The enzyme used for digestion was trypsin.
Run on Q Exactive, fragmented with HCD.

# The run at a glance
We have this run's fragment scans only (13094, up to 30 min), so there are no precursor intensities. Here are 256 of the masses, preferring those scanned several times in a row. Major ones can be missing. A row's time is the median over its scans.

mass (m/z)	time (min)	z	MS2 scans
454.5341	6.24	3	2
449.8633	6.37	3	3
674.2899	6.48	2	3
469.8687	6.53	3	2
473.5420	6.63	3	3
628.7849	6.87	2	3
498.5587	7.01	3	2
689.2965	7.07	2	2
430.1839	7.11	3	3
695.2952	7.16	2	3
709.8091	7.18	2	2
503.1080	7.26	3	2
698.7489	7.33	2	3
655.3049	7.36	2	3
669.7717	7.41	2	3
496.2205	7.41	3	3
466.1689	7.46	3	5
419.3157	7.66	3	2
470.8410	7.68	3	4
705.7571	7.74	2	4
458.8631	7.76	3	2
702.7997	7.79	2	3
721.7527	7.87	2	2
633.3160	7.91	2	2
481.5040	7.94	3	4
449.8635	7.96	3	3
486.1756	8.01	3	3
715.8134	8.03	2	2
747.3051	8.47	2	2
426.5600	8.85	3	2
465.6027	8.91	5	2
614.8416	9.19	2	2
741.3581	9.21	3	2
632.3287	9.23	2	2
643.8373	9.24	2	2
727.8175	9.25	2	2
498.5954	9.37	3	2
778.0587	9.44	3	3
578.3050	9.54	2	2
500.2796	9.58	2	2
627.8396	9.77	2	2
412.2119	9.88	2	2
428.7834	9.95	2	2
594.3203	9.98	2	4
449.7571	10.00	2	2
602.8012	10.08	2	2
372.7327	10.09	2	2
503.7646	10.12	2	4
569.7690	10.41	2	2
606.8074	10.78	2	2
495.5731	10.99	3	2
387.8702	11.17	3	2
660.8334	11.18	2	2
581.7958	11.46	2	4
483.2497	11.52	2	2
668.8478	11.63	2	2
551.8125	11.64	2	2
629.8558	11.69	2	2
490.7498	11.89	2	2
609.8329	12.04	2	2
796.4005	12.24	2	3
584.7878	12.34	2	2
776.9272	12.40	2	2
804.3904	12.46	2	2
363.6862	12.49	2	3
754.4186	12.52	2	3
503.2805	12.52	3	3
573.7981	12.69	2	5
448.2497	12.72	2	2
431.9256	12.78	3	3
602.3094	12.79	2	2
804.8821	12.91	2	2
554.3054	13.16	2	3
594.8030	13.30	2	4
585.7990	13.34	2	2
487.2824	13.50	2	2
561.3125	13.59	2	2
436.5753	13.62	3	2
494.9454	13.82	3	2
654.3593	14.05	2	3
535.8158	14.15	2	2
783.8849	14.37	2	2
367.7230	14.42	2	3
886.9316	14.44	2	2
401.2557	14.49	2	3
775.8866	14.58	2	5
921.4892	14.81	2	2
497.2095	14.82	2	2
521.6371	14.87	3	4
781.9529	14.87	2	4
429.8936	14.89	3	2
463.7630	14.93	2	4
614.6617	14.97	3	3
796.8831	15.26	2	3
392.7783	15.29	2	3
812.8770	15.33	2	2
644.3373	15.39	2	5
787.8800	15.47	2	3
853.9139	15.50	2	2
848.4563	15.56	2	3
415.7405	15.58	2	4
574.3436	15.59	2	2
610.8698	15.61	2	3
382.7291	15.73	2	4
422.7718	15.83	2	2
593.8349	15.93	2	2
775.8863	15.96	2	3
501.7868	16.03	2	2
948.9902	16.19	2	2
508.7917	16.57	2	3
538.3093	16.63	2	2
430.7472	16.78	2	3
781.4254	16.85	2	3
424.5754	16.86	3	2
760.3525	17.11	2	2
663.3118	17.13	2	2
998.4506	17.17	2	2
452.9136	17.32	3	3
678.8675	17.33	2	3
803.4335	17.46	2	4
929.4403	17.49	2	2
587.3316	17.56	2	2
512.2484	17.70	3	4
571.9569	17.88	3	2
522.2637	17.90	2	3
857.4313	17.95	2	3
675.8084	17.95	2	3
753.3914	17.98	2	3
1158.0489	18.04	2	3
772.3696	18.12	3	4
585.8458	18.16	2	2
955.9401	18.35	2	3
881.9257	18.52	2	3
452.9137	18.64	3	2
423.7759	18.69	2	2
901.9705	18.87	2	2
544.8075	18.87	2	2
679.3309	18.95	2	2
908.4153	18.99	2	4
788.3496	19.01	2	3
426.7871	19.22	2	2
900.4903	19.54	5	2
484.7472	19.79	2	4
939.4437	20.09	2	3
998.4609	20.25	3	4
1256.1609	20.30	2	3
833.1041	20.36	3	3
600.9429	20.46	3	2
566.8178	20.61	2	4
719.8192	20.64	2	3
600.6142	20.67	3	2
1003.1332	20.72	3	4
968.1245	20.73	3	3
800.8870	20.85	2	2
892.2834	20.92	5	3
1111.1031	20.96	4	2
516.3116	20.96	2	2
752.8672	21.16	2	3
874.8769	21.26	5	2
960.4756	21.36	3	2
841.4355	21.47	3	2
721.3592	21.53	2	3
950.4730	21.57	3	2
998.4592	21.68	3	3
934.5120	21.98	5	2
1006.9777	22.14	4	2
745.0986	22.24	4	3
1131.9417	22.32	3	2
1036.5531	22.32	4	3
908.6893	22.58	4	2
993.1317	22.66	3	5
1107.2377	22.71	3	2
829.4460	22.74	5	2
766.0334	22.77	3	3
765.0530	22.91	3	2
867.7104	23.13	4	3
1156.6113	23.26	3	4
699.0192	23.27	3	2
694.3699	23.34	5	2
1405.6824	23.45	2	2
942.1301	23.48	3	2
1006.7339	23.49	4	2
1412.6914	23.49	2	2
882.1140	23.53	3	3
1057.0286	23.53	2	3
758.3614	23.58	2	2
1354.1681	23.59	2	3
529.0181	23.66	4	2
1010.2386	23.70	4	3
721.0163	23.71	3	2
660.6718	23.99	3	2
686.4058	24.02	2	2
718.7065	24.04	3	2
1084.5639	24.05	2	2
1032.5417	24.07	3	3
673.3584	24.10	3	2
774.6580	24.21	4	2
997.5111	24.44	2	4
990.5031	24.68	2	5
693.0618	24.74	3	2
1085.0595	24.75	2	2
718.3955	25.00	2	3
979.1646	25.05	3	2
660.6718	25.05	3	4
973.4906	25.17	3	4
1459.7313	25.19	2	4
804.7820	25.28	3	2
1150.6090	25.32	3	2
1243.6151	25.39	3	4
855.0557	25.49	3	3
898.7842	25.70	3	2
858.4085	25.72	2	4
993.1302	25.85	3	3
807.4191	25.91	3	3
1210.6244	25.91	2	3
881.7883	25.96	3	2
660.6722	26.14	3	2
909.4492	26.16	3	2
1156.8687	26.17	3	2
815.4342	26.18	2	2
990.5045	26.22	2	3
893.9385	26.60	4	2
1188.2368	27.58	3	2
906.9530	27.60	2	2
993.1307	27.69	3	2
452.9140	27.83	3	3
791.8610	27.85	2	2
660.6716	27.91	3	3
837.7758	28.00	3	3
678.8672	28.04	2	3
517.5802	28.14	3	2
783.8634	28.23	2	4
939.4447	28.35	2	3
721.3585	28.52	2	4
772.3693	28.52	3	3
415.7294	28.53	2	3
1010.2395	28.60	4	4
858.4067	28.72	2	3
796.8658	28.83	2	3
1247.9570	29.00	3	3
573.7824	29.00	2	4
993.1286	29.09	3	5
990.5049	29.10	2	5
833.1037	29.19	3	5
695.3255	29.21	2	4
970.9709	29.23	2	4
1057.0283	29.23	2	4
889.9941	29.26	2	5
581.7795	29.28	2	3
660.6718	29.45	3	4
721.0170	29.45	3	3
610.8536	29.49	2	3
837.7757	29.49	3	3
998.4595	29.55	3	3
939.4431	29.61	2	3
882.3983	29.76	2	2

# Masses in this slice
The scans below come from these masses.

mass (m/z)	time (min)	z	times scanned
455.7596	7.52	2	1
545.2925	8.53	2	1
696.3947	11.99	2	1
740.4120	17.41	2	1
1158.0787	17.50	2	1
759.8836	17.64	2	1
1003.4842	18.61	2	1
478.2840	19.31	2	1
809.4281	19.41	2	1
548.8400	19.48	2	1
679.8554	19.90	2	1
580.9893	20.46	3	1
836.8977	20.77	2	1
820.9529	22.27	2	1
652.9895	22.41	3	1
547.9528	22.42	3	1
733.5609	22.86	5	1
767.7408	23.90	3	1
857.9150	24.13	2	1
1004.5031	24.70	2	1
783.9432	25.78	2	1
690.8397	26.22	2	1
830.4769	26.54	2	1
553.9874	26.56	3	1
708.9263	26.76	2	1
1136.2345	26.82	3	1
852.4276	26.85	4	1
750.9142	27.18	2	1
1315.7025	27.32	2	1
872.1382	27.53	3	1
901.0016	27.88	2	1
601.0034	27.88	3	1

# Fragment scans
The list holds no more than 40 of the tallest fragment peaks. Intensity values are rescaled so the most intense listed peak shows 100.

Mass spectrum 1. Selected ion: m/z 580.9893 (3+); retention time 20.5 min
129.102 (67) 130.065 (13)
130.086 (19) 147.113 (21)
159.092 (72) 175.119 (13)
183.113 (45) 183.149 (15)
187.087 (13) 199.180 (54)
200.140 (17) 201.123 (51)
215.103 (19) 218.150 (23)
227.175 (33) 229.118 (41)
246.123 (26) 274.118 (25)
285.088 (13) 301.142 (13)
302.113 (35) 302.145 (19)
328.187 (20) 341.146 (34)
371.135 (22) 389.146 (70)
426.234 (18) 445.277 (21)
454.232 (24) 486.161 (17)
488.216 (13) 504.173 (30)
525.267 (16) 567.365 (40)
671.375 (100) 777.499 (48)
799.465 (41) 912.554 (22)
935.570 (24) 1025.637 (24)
Best candidate: IDSWDVLLKPENIAK
Certainty: confident, 99%
Annotated peaks: y(1) at 147.113; y(2) at 218.150; y(4) at 445.277; y(6) at 671.375; y(7) at 799.465; y(8) at 912.554; y(9) at 1025.637; b(2) at 229.118; y(1)-H2O at 129.102; y(1)-NH3 at 130.086; y(2)-H2O at 200.140; a(2) at 201.123; internal DVL at 328.187; internal PEN at 341.146; internal DSW-H2O at 371.135; internal DSW at 389.146; internal PENI at 454.232; internal SWDV at 488.216; internal DSWD at 504.173; internal PENIA at 525.267; W immonium at 159.092

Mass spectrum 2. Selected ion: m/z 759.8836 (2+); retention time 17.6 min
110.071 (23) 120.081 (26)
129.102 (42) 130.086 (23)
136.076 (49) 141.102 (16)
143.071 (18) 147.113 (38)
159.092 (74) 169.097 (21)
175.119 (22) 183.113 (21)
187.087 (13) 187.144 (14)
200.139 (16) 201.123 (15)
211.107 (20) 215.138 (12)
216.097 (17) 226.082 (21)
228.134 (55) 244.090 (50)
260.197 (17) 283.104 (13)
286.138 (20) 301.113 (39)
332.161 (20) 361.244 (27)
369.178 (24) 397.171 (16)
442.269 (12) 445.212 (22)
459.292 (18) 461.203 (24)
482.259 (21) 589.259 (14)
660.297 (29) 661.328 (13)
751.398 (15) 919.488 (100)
Best candidate: INEGWPAYEQALK
Certainty: confident, 99%
Annotated peaks: y(1) at 147.113; y(2) at 260.197; y(4) at 459.292; y(6) at 751.398; y(8) at 919.488; b(2) at 228.134; y(1)-H2O at 129.102; y(1)-NH3 at 130.086; y(4)-NH3 at 442.269; b(2)-NH3 at 211.107; b(4)-NH3 at 397.171; a(2) at 200.139; internal PA-CO at 141.102; internal PA at 169.097; internal NE-CO at 216.097; internal NE-H2O at 226.082; internal NE at 244.090; internal NEG-H2O at 283.104; internal NEG at 301.113; internal PAY at 332.161; internal PAYE at 461.203; internal PAYEQ at 589.259; internal PAYEQA at 660.297; Y immonium at 136.076; W immonium at 159.092

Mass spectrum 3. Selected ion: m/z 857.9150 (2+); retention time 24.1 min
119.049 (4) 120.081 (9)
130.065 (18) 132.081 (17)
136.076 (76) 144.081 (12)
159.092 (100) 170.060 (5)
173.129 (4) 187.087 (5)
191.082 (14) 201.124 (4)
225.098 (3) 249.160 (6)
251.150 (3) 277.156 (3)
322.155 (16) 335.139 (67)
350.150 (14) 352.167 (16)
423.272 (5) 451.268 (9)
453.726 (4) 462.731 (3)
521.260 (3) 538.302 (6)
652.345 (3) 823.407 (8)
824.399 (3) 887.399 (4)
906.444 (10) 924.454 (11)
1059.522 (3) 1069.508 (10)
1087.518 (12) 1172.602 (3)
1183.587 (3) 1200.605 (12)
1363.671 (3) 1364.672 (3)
Best candidate: SLLHSNGNTYLYWF
Certainty: confident, 99%
Annotated peaks: y(2) at 352.167; b(2) at 201.124; b(4) at 451.268; b(5) at 538.302; b(6) at 652.345; b(8) at 823.407; b(9) at 924.454; b(9)++ at 462.731; b(10) at 1087.518; b(11) at 1200.605; b(12) at 1363.671; b(9)-H2O at 906.444; b(9)-H2O++ at 453.726; b(10)-H2O at 1069.508; b(11)-NH3 at 1183.587; a(2) at 173.129; a(4) at 423.272; a(10) at 1059.522; a(11) at 1172.602; internal HS at 225.098; internal YL-CO at 249.160; internal LH at 251.150; internal YL at 277.156; internal YW-CO at 322.155; internal YW at 350.150; F immonium at 120.081; Y immonium at 136.076; W immonium at 159.092; b(12) M+1 at 1364.672

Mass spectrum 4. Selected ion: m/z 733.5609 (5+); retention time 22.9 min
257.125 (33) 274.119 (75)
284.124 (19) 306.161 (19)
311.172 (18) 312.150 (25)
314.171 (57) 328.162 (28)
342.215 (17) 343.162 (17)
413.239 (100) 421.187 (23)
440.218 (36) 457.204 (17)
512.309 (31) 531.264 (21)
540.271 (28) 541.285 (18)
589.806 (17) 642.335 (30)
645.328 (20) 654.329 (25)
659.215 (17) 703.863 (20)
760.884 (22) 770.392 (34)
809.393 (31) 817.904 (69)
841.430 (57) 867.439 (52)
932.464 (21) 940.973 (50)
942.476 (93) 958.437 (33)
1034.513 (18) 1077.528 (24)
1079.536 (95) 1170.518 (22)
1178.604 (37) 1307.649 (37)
Best candidate: VVVDVSEDDPDVQISWFVNNVEVHTAQTQTHR
Certainty: confident, 98%
Annotated peaks: y(4) at 541.285; y(5) at 642.335; y(6) at 770.392; y(7) at 841.430; y(8) at 942.476; y(9) at 1079.536; y(9)++ at 540.271; y(10) at 1178.604; y(10)++ at 589.806; y(11) at 1307.649; y(11)++ at 654.329; y(12)++ at 703.863; y(13)++ at 760.884; y(14)++ at 817.904; y(15)++ at 867.439; y(16)++ at 940.973; y(18)++ at 1077.528; b(4) at 413.239; b(5) at 512.309; b(9) at 958.437; b(11) at 1170.518; y(9)-H2O++ at 531.264; y(11)-H2O++ at 645.328; y(14)-NH3++ at 809.393; y(16)-NH3++ at 932.464; internal SW at 274.119; internal VVD at 314.171; internal VNN at 328.162; internal DVQ at 343.162; internal SWF at 421.187; internal PDVQ at 440.218; internal NNVE at 457.204

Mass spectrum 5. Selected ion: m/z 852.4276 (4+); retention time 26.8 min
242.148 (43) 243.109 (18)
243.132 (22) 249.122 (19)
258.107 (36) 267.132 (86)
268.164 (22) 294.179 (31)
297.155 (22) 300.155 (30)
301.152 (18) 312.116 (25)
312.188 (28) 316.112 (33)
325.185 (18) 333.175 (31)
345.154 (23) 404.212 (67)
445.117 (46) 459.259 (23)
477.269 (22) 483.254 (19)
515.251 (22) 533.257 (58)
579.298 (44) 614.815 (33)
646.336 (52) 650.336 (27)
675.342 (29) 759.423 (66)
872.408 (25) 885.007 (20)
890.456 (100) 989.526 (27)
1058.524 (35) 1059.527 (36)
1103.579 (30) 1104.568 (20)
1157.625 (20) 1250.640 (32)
Best candidate: FGVSAAAASAGPAVAAVAAEEQTEFNVMLLEAGEK
Certainty: fairly confident, 90%
Annotated peaks: y(3) at 333.175; y(4) at 404.212; y(5) at 533.257; y(5)++ at 267.132; y(6) at 646.336; y(7) at 759.423; y(8) at 890.456; y(9) at 989.526; y(10) at 1103.579; y(11) at 1250.640; b(8) at 675.342; b(13) at 1058.524; b(6)-H2O at 515.251; internal AVA at 242.148; internal LE at 243.132; internal EQ at 258.107; internal PAV at 268.164; internal AGPA at 297.155; internal SAAA at 301.152; internal GPAV at 325.185; b(13) M+1 at 1059.527

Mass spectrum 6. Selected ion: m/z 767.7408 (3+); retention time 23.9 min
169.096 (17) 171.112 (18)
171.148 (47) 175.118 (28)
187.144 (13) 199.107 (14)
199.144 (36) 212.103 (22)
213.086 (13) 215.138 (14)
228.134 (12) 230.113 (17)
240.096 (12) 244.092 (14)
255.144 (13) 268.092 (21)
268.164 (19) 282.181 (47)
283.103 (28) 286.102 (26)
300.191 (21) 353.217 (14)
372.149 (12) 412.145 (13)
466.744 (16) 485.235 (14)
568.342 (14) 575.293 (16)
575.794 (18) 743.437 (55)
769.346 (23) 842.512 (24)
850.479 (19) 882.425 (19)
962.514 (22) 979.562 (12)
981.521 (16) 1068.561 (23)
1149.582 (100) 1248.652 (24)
Best candidate: VVTAPTN[Deamidated]GAAGIVPAVLHYYMR
Certainty: fairly confident, 90%
Annotated peaks: y(1) at 175.118; y(5) at 769.346; y(6) at 882.425; y(9) at 1149.582; y(9)++ at 575.293; y(10) at 1248.652; b(2) at 199.144; b(3) at 300.191; b(3)-H2O at 282.181; b(4)-H2O at 353.217; a(2) at 171.148; internal AP at 169.096; internal GI at 171.112; internal PT at 199.107; internal N[Deamidated]GA at 244.092; internal VPA at 268.164; y(9)++ M+1 at 575.794

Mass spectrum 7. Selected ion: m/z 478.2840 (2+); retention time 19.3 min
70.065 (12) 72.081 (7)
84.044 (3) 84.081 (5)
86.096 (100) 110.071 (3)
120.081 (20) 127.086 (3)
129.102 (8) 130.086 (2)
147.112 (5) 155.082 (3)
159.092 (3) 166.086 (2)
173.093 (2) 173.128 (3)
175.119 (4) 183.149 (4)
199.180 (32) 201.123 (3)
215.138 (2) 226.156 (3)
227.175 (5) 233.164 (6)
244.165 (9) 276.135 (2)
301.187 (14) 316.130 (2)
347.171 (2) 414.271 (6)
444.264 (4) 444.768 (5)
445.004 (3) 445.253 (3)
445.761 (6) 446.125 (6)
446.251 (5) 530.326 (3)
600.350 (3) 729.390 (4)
Best candidate: LIEWLGPK
Certainty: confident, 99%
Annotated peaks: y(1) at 147.112; y(2) at 244.165; y(3) at 301.187; y(4) at 414.271; y(5) at 600.350; y(6) at 729.390; b(2) at 227.175; y(1)-H2O at 129.102; y(1)-NH3 at 130.086; y(2)-H2O at 226.156; a(2) at 199.180; internal GP-CO at 127.086; internal GP at 155.082; internal EW at 316.130; P immonium at 70.065; E-H2O immonium at 84.044; K-NH3 immonium at 84.081; L/I immonium at 86.096; W immonium at 159.092

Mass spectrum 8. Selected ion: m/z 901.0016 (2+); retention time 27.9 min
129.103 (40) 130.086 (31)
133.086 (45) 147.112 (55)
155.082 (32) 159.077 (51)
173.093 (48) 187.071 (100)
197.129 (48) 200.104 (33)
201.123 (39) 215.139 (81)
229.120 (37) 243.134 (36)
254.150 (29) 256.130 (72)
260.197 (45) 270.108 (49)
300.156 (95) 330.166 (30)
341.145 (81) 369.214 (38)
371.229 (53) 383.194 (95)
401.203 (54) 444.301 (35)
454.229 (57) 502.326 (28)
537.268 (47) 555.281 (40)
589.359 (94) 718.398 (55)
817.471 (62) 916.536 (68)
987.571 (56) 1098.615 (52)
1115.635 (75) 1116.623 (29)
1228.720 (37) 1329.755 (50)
Best candidate: DAITATIQAVVESLELK
Certainty: confident, 99%
Annotated peaks: y(1) at 147.112; y(2) at 260.197; y(4) at 502.326; y(5) at 589.359; y(6) at 718.398; y(7) at 817.471; y(8) at 916.536; y(9) at 987.571; y(10) at 1115.635; y(11) at 1228.720; y(12) at 1329.755; b(2) at 187.071; b(3) at 300.156; b(4) at 401.203; y(1)-H2O at 129.103; y(1)-NH3 at 130.086; y(3)-H2O at 371.229; y(10)-NH3 at 1098.615; b(4)-H2O at 383.194; b(5)-H2O at 454.229; b(6)-H2O at 555.281; a(2) at 159.077; internal TA-H2O at 155.082; internal TA at 173.093; internal IT-H2O at 197.129; internal QA at 200.104; internal SL at 201.123; internal IT at 215.139; internal VE at 229.120; internal LE at 243.134; internal ESL at 330.166

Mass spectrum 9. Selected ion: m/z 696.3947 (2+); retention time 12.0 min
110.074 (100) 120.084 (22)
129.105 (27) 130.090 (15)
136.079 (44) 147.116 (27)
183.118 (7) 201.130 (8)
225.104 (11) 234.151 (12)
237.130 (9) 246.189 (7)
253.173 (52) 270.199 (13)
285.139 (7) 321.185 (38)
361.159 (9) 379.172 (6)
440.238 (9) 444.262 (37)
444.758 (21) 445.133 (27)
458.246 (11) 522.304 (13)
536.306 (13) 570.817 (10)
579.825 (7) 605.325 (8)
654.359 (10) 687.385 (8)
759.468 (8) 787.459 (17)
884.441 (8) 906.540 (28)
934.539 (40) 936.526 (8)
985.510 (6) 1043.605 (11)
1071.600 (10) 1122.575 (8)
Best candidate: unassigned

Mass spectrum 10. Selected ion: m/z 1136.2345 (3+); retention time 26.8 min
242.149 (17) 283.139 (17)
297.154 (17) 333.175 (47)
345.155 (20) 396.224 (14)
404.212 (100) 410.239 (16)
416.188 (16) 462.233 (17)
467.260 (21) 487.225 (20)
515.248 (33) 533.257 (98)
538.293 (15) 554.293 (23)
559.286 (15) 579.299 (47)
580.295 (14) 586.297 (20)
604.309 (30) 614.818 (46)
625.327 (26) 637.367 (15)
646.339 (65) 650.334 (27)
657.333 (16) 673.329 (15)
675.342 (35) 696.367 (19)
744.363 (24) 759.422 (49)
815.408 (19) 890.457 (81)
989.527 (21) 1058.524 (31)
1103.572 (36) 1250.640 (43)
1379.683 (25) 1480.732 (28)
Same neutral mass as scan 5, at another charge and at about the same time. Recurring here: scan 5's y(4), y(5), y(6), y(7), y(8), y(9), y(10) and y(11).
Best candidate: FGVSAAAASAGPAVAAVAAEEQTEFNVMLLEAGEK
Certainty: fairly confident, 90%
Annotated peaks: y(3) at 333.175; y(4) at 404.212; y(5) at 533.257; y(6) at 646.339; y(7) at 759.422; y(8) at 890.457; y(9) at 989.527; y(10) at 1103.572; y(11) at 1250.640; y(12) at 1379.683; y(13) at 1480.732; b(5) at 462.233; b(7) at 604.309; b(8) at 675.342; b(13) at 1058.524; y(5)-H2O at 515.248; b(7)-H2O at 586.297; b(8)-H2O at 657.333; b(9)-H2O at 744.363; b(10)-H2O at 815.408; internal AVA at 242.149; internal AGPA at 297.154; internal NVM at 345.155; internal PAVAA at 410.239

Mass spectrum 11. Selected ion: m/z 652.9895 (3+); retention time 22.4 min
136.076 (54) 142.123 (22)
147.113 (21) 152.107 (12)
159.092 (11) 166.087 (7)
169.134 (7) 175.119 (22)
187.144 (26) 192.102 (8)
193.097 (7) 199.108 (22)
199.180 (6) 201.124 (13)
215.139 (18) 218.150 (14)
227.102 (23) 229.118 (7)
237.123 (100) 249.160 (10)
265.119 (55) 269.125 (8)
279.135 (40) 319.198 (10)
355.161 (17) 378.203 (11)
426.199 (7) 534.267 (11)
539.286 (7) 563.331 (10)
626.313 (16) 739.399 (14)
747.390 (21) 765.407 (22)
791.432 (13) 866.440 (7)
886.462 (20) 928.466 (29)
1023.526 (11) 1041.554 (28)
Best candidate: LTPEQAMYHFLSGYTAK
Certainty: confident, 99%
Annotated peaks: y(1) at 147.113; y(2) at 218.150; y(3) at 319.198; y(5) at 539.286; y(6) at 626.313; y(7) at 739.399; y(8) at 886.462; y(9) at 1023.526; b(2) at 215.139; y(2)-NH3 at 201.124; a(2) at 187.144; internal PEQ at 355.161; internal PEQA at 426.199; Y immonium at 136.076

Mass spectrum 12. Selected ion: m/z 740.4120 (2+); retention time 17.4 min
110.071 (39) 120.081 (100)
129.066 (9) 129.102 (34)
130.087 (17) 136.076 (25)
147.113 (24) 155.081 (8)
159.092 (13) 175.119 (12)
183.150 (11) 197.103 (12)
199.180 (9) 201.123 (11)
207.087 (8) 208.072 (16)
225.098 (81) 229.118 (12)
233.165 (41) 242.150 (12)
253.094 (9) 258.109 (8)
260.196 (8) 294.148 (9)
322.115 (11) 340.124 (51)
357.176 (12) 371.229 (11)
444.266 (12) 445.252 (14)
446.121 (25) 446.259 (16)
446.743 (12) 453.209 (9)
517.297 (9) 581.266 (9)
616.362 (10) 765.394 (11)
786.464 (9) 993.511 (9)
Best candidate: SHDIQLAVVEQLK
Certainty: confident, 99%
Annotated peaks: y(1) at 147.113; y(2) at 260.196; y(4) at 517.297; y(5) at 616.362; y(7) at 786.464; b(2) at 225.098; b(3) at 340.124; b(4) at 453.209; b(5) at 581.266; b(7) at 765.394; y(1)-H2O at 129.102; y(1)-NH3 at 130.087; y(3)-NH3 at 371.229; b(2)-H2O at 207.087; b(3)-H2O at 322.115; a(2) at 197.103; internal DI-CO at 201.123; internal DI at 229.118; internal IQ at 242.150; internal HD at 253.094; internal EQ at 258.109; internal DIQ at 357.176; H immonium at 110.071

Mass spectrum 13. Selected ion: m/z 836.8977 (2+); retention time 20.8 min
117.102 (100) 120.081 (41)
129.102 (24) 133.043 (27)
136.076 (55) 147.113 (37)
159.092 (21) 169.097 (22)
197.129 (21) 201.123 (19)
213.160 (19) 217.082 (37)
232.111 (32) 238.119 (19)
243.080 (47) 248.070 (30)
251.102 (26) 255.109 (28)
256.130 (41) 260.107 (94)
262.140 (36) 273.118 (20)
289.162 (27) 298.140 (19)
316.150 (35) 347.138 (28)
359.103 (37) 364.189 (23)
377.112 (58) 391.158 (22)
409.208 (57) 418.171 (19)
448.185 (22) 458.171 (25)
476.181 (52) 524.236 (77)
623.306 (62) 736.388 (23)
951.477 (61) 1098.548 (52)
Best candidate: VC[Carbamidomethyl]SEVFGSAIVDFDK
Certainty: confident, 99%
Annotated peaks: y(1) at 147.113; y(2) at 262.140; y(3) at 409.208; y(4) at 524.236; y(5) at 623.306; y(6) at 736.388; y(9) at 951.477; y(10) at 1098.548; b(2) at 260.107; b(3) at 347.138; b(4) at 476.181; y(1)-H2O at 129.102; b(4)-H2O at 458.171; a(2) at 232.111; a(4) at 448.185; internal IV at 213.160; internal SE at 217.082; internal C[Carbamidomethyl]S at 248.070; internal SEV-H2O at 298.140; internal SEV at 316.150; internal C[Carbamidomethyl]SE-H2O at 359.103; internal C[Carbamidomethyl]SE at 377.112; F immonium at 120.081; C(cam) immonium at 133.043

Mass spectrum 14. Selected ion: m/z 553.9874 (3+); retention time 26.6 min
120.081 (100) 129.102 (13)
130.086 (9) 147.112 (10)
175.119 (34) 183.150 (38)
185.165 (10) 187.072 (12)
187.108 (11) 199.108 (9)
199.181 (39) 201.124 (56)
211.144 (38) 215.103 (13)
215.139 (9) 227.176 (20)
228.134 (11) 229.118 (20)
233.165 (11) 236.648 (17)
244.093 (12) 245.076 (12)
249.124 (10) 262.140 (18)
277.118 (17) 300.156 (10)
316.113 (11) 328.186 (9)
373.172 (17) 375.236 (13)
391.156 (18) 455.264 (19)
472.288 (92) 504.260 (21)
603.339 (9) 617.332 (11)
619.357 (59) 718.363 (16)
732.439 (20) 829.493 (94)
Best candidate: ILFENLTPLFPTVR
Certainty: confident, 99%
Annotated peaks: y(1) at 175.119; y(3) at 375.236; y(4) at 472.288; y(4)++ at 236.648; y(5) at 619.357; y(6) at 732.439; y(7) at 829.493; b(2) at 227.176; b(5) at 617.332; y(4)-NH3 at 455.264; y(4)-NH3++ at 228.134; a(2) at 199.181; internal PL-CO at 183.150; internal TP at 199.108; internal TV at 201.124; internal PL at 211.144; internal LT at 215.139; internal EN at 244.093; internal FE-CO at 249.124; internal FE at 277.118; F immonium at 120.081

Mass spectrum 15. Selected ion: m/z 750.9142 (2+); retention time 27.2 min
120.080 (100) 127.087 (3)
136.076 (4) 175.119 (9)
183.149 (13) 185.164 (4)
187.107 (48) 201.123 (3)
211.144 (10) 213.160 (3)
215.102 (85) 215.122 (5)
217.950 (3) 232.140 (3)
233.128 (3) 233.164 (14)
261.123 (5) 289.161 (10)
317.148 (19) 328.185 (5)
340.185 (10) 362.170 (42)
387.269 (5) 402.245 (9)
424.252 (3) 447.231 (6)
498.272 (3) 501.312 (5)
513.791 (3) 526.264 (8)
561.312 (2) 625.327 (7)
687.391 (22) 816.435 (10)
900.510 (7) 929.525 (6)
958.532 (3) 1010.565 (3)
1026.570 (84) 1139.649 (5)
Best candidate: DVFIPLEWVIGGR
Certainty: confident, 99%
Annotated peaks: y(1) at 175.119; y(2) at 232.140; y(3) at 289.161; y(4) at 402.245; y(5) at 501.312; y(6) at 687.391; y(7) at 816.435; y(8) at 929.525; y(9) at 1026.570; y(9)++ at 513.791; y(10) at 1139.649; b(2) at 215.102; b(3) at 362.170; a(2) at 187.107; internal IP-CO at 183.149; internal VI-CO at 185.164; internal IP at 211.144; internal VI at 213.160; internal PLE at 340.185; internal PLEW at 526.264; F immonium at 120.080

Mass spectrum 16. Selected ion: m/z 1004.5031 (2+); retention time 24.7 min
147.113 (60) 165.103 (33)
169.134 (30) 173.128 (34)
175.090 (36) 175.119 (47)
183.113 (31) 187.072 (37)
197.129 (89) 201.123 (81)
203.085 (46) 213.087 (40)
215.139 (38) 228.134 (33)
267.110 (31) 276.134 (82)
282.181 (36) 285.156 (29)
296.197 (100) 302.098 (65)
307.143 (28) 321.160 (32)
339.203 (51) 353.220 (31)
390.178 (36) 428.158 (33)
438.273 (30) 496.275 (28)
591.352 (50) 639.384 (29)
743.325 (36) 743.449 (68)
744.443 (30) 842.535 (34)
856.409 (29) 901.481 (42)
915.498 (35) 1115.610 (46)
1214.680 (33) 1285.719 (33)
Best candidate: AMFQNMAVSLFEHELIK
Certainty: fairly confident, 90%
Annotated peaks: y(1) at 147.113; y(5) at 639.384; y(7) at 915.498; y(9) at 1115.610; y(10) at 1214.680; y(11) at 1285.719; b(2) at 203.085; a(2) at 175.090

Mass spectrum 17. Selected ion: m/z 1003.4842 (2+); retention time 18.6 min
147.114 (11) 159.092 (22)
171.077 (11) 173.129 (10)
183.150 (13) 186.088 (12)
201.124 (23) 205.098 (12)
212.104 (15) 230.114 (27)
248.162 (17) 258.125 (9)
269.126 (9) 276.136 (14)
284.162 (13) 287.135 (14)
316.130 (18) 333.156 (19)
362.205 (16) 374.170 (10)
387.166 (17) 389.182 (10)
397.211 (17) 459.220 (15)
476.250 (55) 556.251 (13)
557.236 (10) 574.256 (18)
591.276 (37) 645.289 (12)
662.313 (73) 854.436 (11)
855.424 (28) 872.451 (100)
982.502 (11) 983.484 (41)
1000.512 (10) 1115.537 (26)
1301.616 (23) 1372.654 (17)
Best candidate: no peptide assigned

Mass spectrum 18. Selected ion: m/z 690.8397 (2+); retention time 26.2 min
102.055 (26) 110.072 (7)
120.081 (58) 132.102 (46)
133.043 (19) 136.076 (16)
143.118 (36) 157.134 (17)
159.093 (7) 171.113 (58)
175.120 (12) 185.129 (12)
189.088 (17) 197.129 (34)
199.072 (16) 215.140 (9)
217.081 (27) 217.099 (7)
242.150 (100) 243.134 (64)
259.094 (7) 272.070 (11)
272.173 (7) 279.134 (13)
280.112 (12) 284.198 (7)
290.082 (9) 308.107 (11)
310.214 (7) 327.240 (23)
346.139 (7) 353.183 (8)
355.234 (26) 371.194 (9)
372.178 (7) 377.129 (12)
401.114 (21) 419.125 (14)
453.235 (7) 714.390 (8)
Best candidate: GLAIIEEC[Carbamidomethyl]FSEL
Certainty: fairly confident, 90%
Annotated peaks: y(1) at 132.102; b(2) at 171.113; b(3) at 242.150; b(4) at 355.234; y(2)-H2O at 243.134; a(2) at 143.118; a(4) at 327.240; internal LA-CO at 157.134; internal LA at 185.129; internal SE-CO at 189.088; internal SE-H2O at 199.072; internal SE at 217.081; internal EE at 259.094; internal EC[Carbamidomethyl]-H2O at 272.070; internal C[Carbamidomethyl]F-CO at 280.112; internal EC[Carbamidomethyl] at 290.082; internal C[Carbamidomethyl]F at 308.107; internal IEE at 372.178; internal EEC[Carbamidomethyl]-H2O at 401.114; internal EEC[Carbamidomethyl] at 419.125; E immonium at 102.055; F immonium at 120.081; C(cam) immonium at 133.043

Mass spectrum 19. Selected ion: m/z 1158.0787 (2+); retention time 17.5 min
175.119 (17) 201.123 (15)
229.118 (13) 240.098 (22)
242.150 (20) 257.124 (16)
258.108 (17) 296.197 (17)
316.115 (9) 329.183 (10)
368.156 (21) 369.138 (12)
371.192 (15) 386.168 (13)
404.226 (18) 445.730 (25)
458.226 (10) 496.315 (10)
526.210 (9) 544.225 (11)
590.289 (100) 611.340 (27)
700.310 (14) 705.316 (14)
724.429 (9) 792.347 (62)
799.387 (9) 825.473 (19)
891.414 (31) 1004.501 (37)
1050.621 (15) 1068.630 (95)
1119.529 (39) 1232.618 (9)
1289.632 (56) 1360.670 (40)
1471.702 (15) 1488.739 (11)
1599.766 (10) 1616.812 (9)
Best candidate: LSLQEQQQAGIDIVSDGEQTR
Certainty: confident, 99%
Annotated peaks: y(1) at 175.119; y(3) at 404.226; y(5) at 590.289; y(6) at 705.316; y(7) at 792.347; y(8) at 891.414; y(9) at 1004.501; y(10) at 1119.529; y(11) at 1232.618; y(12) at 1289.632; y(13) at 1360.670; y(14) at 1488.739; b(2) at 201.123; y(14)-NH3 at 1471.702; y(15)-NH3 at 1599.766; b(3)-H2O at 296.197; internal ID at 229.118; internal QE-H2O at 240.098; internal LQ at 242.150; internal QQ at 257.124; internal QE at 258.108; internal SLQ at 329.183; internal QEQ-H2O at 368.156; internal LQE at 371.192; internal QEQ at 386.168; internal SLQE at 458.226

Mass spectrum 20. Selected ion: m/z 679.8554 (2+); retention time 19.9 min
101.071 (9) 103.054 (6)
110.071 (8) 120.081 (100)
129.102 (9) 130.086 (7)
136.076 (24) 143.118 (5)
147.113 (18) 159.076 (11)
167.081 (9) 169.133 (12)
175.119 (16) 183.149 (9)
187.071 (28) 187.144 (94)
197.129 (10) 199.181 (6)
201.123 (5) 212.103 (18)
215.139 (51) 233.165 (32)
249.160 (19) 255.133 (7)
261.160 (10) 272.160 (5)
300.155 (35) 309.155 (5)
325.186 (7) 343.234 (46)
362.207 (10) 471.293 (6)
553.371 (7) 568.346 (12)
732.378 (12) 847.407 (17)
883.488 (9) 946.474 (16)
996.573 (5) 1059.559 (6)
Best candidate: DALLVDNTGVWR
Certainty: confident, 99%
Annotated peaks: y(1) at 175.119; y(6) at 732.378; y(7) at 847.407; y(8) at 946.474; y(9) at 1059.559; b(2) at 187.071; b(3) at 300.155; a(2) at 159.076; a(3) at 272.160

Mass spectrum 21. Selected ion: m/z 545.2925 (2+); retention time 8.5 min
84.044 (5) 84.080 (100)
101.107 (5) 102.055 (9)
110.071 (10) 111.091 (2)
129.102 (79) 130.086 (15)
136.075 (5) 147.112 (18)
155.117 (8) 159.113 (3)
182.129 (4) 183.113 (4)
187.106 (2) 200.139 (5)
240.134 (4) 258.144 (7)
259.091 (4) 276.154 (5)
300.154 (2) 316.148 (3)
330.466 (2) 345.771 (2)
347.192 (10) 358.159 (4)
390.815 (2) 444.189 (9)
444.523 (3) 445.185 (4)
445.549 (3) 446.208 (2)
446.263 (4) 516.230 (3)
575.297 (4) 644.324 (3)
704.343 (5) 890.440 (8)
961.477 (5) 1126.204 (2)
Best candidate: KASVEEVAEK
Certainty: confident, 99%
Annotated peaks: y(1) at 147.112; y(2) at 276.154; y(3) at 347.192; y(4) at 446.263; y(5) at 575.297; y(6) at 704.343; y(8) at 890.440; y(9) at 961.477; b(2) at 200.139; b(5)++ at 258.144; b(6) at 644.324; y(1)-H2O at 129.102; y(1)-NH3 at 130.086; b(2)-H2O at 182.129; b(2)-NH3 at 183.113; a(1) at 101.107; internal EVA at 300.154; internal SVE at 316.148; internal VEE at 358.159; E-H2O immonium at 84.044; K-NH3 immonium at 84.080; E immonium at 102.055

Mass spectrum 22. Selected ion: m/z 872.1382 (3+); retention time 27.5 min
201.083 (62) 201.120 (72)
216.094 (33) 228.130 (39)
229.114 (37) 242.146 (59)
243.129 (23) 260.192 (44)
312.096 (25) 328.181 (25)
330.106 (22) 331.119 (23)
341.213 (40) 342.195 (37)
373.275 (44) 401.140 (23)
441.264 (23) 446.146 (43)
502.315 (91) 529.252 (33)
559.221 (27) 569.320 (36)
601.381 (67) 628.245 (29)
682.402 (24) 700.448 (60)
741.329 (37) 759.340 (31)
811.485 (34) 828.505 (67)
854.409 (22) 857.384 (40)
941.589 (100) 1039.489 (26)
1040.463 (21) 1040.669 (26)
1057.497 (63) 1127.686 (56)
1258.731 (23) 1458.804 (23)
Best candidate: SISQDDILNAVAEMSVLQVVELIK
Certainty: confident, 99%
Annotated peaks: y(2) at 260.192; y(3) at 373.275; y(4) at 502.315; y(5) at 601.381; y(6) at 700.448; y(7) at 828.505; y(8) at 941.589; y(10) at 1127.686; y(11) at 1258.731; y(13) at 1458.804; b(2) at 201.120; b(7) at 759.340; b(10) at 1057.497; y(7)-NH3 at 811.485; b(6)-H2O at 628.245; b(7)-H2O at 741.329; b(8)-H2O at 854.409; b(10)-H2O at 1039.489; b(10)-NH3 at 1040.463; internal AE at 201.083; internal SQ at 216.094; internal LN at 228.130; internal DI at 229.114; internal LQ at 242.146; internal EL at 243.129; internal VVE at 328.181; internal SQD at 331.119; internal ILN at 341.213; internal DIL at 342.195; internal VVEL at 441.264; internal SQDD at 446.146

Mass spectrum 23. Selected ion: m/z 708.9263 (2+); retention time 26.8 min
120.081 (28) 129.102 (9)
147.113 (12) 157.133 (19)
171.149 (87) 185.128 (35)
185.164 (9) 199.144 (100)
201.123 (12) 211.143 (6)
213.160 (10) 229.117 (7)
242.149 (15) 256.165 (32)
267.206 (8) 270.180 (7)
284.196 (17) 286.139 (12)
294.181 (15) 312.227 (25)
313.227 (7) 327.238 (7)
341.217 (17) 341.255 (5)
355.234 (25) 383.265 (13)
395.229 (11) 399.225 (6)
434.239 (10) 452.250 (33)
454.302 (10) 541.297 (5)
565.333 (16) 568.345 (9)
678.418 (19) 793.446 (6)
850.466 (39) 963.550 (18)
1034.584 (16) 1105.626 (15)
Best candidate: VVIAAIGDLLGTFK
Certainty: confident, 99%
Annotated peaks: y(1) at 147.113; y(2) at 294.181; y(3) at 395.229; y(4) at 452.250; y(5) at 565.333; y(6) at 678.418; y(7) at 793.446; y(8) at 850.466; y(9) at 963.550; y(10) at 1034.584; y(11) at 1105.626; b(2) at 199.144; b(3) at 312.227; b(4) at 383.265; b(5) at 454.302; y(1)-H2O at 129.102; y(4)-H2O at 434.239; a(2) at 171.149; internal IA-CO at 157.133; internal IA at 185.128; internal VI-CO at 185.164; internal DL-CO at 201.123; internal VI at 213.160; internal DL at 229.117; internal AIG at 242.149; internal IAA at 256.165; internal VIA at 284.196; internal IGD at 286.139; internal VIAA at 355.234; internal IGDL at 399.225; F immonium at 120.081

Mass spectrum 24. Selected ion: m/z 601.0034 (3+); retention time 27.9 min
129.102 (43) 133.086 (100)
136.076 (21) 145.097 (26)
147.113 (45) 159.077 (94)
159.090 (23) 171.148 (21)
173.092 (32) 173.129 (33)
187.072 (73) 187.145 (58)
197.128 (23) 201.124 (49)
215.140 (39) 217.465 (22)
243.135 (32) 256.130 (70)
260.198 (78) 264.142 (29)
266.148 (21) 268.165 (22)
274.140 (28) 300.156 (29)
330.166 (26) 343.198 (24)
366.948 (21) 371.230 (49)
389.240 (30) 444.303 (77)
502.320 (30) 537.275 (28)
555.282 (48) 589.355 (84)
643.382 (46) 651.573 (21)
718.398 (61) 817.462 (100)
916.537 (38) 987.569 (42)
The same neutral mass as scan 8, in a different charge state and at about the same time. The peaks in common include that scan's y(1), y(2), y(4), y(5), y(6), y(7), y(8) and y(9).
Best candidate: DAITATIQAVVESLELK
Certainty: confident, 99%
Annotated peaks: y(1) at 147.113; y(2) at 260.198; y(3) at 389.240; y(4) at 502.320; y(5) at 589.355; y(6) at 718.398; y(7) at 817.462; y(8) at 916.537; y(9) at 987.569; b(2) at 187.072; b(3) at 300.156; y(1)-H2O at 129.102; y(3)-H2O at 371.230; b(6)-H2O at 555.282; a(2) at 159.077; internal TA-CO at 145.097; internal TA at 173.092; internal SL-CO at 173.129; internal IT-CO at 187.145; internal IT-H2O at 197.128; internal SL at 201.124; internal IT at 215.140; internal LE at 243.135; internal TAT-H2O at 256.130; internal TAT at 274.140; internal ESL at 330.166; internal TIQ at 343.198

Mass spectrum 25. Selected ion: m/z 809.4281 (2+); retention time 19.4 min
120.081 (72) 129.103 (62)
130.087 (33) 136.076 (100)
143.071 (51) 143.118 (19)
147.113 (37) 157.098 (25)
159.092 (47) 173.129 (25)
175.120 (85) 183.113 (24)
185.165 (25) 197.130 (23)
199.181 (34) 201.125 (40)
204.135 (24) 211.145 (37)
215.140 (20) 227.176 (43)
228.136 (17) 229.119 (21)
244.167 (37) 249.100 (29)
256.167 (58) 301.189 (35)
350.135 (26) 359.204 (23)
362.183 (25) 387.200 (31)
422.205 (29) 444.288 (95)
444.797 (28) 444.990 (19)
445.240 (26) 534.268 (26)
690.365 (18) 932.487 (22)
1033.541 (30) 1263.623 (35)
Best candidate: VGVVTETGEIVFPDR
Certainty: confident, 99%
Annotated peaks: y(1) at 175.120; y(3) at 387.200; y(4) at 534.268; y(8) at 932.487; y(9) at 1033.541; y(11) at 1263.623; b(2) at 157.098; b(3) at 256.167; a(2) at 129.103; F immonium at 120.081

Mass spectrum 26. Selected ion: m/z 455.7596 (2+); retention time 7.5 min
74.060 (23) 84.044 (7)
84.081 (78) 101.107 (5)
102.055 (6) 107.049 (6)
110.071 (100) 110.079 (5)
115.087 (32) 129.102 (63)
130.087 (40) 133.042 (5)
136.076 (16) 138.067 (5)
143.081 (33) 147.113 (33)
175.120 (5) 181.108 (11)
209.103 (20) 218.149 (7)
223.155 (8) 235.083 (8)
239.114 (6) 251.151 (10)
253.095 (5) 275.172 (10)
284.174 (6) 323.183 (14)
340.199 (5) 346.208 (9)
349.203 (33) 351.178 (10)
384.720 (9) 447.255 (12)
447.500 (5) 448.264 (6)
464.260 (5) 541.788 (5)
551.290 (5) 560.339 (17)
Best candidate: AAAHLTAGAK
Certainty: confident, 99%
Annotated peaks: y(1) at 147.113; y(2) at 218.149; y(3) at 275.172; y(4) at 346.208; y(5) at 447.255; y(6) at 560.339; y(7)++ at 349.203; y(8)++ at 384.720; b(2) at 143.081; b(4) at 351.178; b(5) at 464.260; y(1)-H2O at 129.102; y(1)-NH3 at 130.087; y(7)-H2O++ at 340.199; a(2) at 115.087; a(4) at 323.183; internal AH-CO at 181.108; internal AH at 209.103; internal HL-CO at 223.155; internal HL at 251.151; T immonium at 74.060; K-NH3 immonium at 84.081; K immonium at 101.107; H immonium at 110.071

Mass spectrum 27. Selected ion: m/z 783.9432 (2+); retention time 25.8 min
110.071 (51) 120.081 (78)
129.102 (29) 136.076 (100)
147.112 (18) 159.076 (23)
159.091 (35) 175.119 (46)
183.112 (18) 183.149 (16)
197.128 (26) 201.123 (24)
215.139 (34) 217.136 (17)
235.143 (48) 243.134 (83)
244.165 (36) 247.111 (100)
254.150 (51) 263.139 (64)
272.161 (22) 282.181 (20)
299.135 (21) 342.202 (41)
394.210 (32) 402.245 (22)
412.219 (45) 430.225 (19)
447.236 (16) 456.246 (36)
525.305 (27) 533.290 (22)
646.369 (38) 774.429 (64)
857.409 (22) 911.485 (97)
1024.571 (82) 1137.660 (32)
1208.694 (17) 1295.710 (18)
Best candidate: GTLSAIIHQLMGGLR
Certainty: confident, 99%
Annotated peaks: y(1) at 175.119; y(4) at 402.245; y(5) at 533.290; y(6) at 646.369; y(7) at 774.429; y(8) at 911.485; y(8)++ at 456.246; y(9) at 1024.571; y(10) at 1137.660; y(11) at 1208.694; y(12) at 1295.710; b(2) at 159.076; b(3) at 272.161; b(5) at 430.225; b(3)-H2O at 254.150; b(5)-H2O at 412.219; b(6)-H2O at 525.305; a(3) at 244.165; internal LS-H2O at 183.112; internal TL-H2O at 197.128; internal LS at 201.123; internal TL at 215.139; H immonium at 110.071

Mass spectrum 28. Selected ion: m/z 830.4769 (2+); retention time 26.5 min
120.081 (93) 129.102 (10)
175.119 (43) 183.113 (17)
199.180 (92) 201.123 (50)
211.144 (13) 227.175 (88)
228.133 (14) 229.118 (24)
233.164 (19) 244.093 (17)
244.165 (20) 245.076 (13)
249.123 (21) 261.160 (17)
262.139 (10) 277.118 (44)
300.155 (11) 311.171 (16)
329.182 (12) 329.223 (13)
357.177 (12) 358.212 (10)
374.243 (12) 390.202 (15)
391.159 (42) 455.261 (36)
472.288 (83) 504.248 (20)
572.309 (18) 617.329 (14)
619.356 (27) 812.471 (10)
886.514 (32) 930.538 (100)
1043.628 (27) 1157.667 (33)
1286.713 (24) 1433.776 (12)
Same neutral mass as scan 14, in a different charge state and at about the same time. Recurring here: scan 14's b(2), b(5), y(1), y(4) and y(5).
Best candidate: ILFENLTPLFPTVR
Certainty: confident, 99%
Annotated peaks: y(1) at 175.119; y(4) at 472.288; y(5) at 619.356; y(8) at 930.538; y(9) at 1043.628; y(10) at 1157.667; y(11) at 1286.713; y(12) at 1433.776; b(2) at 227.175; b(3) at 374.243; b(5) at 617.329; y(3)-NH3 at 358.212; y(4)-NH3 at 455.261; y(7)-NH3 at 812.471; a(2) at 199.180; internal TV-H2O at 183.113; internal TV at 201.123; internal PL at 211.144; internal NL at 228.133; internal LF-CO at 233.164; internal EN at 244.093; internal FE-CO at 249.123; internal LF at 261.160; internal FE at 277.118; internal NLT-H2O at 311.171; internal NLT at 329.182; internal ENL at 357.177; internal LFE at 390.202; internal FEN at 391.159; internal LFEN at 504.248; F immonium at 120.081

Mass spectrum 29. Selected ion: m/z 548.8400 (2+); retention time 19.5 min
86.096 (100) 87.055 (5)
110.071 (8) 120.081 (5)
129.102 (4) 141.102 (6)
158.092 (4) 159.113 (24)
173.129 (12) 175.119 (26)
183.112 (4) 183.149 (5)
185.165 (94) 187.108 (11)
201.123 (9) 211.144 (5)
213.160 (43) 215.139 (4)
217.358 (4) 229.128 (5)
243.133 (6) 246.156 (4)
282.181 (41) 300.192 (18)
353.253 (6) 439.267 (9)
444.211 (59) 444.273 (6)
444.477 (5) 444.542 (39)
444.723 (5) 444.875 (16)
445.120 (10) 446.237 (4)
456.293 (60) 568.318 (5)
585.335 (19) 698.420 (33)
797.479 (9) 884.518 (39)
Best candidate: VLSVLEPIAR
Certainty: confident, 99%
Annotated peaks: y(1) at 175.119; y(2) at 246.156; y(4) at 456.293; y(5) at 585.335; y(6) at 698.420; y(8) at 884.518; b(2) at 213.160; b(3) at 300.192; y(1)-NH3 at 158.092; y(2)-NH3 at 229.128; y(4)-NH3 at 439.267; b(3)-H2O at 282.181; a(2) at 185.165; internal SV-CO at 159.113; internal LS-CO at 173.129; internal LS-H2O at 183.112; internal PI-CO at 183.149; internal SV at 187.108; internal LS at 201.123; internal PI at 211.144; internal LE-CO at 215.139; internal LE at 243.133; L/I immonium at 86.096

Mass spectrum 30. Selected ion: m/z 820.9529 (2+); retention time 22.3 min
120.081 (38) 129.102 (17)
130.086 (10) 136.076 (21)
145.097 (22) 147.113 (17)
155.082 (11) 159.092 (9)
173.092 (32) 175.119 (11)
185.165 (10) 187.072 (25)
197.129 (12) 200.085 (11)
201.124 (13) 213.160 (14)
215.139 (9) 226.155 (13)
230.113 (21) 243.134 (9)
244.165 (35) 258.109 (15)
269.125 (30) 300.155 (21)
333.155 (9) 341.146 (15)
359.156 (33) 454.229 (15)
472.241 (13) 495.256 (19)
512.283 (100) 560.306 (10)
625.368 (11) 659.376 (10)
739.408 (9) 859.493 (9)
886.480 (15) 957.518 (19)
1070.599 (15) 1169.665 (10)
Best candidate: TAGEIVLAFNLPGNPK
Certainty: confident, 99%
Annotated peaks: y(1) at 147.113; y(2) at 244.165; y(5) at 512.283; y(6) at 625.368; y(7) at 739.408; y(8) at 886.480; y(9) at 957.518; y(10) at 1070.599; y(11) at 1169.665; b(2) at 173.092; b(3) at 230.113; b(4) at 359.156; b(5) at 472.241; y(1)-H2O at 129.102; y(1)-NH3 at 130.086; y(2)-H2O at 226.155; y(5)-NH3 at 495.256; b(2)-H2O at 155.082; b(4)-H2O at 341.146; b(5)-H2O at 454.229; a(2) at 145.097; internal IV-CO at 185.165; internal GE at 187.072; internal IV at 213.160; internal EI-CO at 215.139; internal EI at 243.134; internal AGE at 258.109; internal PGN at 269.125; internal GEI at 300.155; internal AFN at 333.155; F immonium at 120.081

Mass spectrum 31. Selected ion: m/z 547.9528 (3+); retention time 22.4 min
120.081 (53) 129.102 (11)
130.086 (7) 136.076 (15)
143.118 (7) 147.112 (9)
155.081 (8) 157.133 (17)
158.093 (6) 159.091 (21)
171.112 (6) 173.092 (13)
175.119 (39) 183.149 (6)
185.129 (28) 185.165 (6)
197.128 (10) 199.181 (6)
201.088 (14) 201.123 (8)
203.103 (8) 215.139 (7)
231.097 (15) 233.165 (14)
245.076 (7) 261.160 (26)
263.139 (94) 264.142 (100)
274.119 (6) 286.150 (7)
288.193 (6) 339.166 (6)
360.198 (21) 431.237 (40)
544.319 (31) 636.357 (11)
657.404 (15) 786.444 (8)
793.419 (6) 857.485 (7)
Best candidate: AEDEGVALAEILAGQR
Certainty: confident, 99%
Annotated peaks: y(1) at 175.119; y(3) at 360.198; y(4) at 431.237; y(5) at 544.319; y(6) at 657.404; y(7) at 786.444; y(8) at 857.485; b(2) at 201.088; y(1)-NH3 at 158.093; y(2)-NH3 at 286.150; a(2) at 173.092

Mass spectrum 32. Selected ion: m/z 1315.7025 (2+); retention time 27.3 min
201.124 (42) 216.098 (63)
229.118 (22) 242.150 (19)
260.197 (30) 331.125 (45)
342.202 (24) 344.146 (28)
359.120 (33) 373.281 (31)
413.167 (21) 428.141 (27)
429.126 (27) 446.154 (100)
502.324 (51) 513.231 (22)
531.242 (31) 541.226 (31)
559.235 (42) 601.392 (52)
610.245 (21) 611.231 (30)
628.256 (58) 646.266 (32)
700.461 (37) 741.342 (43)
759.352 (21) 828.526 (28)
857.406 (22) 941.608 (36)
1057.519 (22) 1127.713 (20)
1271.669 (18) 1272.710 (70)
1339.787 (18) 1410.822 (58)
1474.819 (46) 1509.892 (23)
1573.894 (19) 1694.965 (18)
Against scan 22, this peptide measures about 16.00 Da heavier. The peaks in common include scan 22's b(7), b(10), y(2), y(3), y(4), y(5), y(6) and y(8). Shifted by that mass: that scan's y(13) to 1474.819.
Best candidate: SISQDDILNAVAEM[Oxidation]SVLQVVELIK
Certainty: confident, 99%
Annotated peaks: y(2) at 260.197; y(3) at 373.281; y(4) at 502.324; y(5) at 601.392; y(6) at 700.461; y(7) at 828.526; y(8) at 941.608; y(10) at 1127.713; y(13) at 1474.819; y(14) at 1573.894; b(2) at 201.124; b(5) at 531.242; b(6) at 646.266; b(7) at 759.352; b(10) at 1057.519; y(12)-CH4SO at 1339.787; y(13)-CH4SO at 1410.822; y(14)-CH4SO at 1509.892; y(16)-CH4SO at 1694.965; b(5)-H2O at 513.231; b(6)-H2O at 628.256; b(7)-H2O at 741.342; internal SQ at 216.098; internal DI at 229.118; internal LQ at 242.150; internal SQD at 331.125; internal DIL at 342.202; internal DDI at 344.146; internal QDD at 359.120; internal SQDD at 446.154

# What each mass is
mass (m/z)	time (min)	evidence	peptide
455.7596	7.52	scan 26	AAAHLTAGAK
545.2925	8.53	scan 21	KASVEEVAEK
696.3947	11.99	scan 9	not assigned
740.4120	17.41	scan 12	SHDIQLAVVEQLK
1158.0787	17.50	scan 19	LSLQEQQQAGIDIVSDGEQTR
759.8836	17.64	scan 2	INEGWPAYEQALK
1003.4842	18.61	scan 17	not assigned
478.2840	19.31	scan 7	LIEWLGPK
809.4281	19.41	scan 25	VGVVTETGEIVFPDR
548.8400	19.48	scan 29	VLSVLEPIAR
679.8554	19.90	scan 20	DALLVDNTGVWR
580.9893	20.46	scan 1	IDSWDVLLKPENIAK
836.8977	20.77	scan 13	VC[Carbamidomethyl]SEVFGSAIVDFDK
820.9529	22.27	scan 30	TAGEIVLAFNLPGNPK
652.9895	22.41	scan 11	LTPEQAMYHFLSGYTAK
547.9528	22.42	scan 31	AEDEGVALAEILAGQR
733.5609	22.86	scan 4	VVVDVSEDDPDVQISWFVNNVEVHTAQTQTHR
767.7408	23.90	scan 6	VVTAPTN[Deamidated]GAAGIVPAVLHYYMR
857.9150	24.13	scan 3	SLLHSNGNTYLYWF
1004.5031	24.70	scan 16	AMFQNMAVSLFEHELIK
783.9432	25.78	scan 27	GTLSAIIHQLMGGLR
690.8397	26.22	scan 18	GLAIIEEC[Carbamidomethyl]FSEL
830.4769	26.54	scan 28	ILFENLTPLFPTVR
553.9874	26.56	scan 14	ILFENLTPLFPTVR
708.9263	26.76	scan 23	VVIAAIGDLLGTFK
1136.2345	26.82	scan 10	FGVSAAAASAGPAVAAVAAEEQTEFNVMLLEAGEK
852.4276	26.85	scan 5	FGVSAAAASAGPAVAAVAAEEQTEFNVMLLEAGEK
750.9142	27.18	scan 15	DVFIPLEWVIGGR
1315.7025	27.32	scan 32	SISQDDILNAVAEM[Oxidation]SVLQVVELIK
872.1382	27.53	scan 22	SISQDDILNAVAEMSVLQVVELIK
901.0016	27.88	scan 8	DAITATIQAVVESLELK
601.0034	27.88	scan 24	DAITATIQAVVESLELK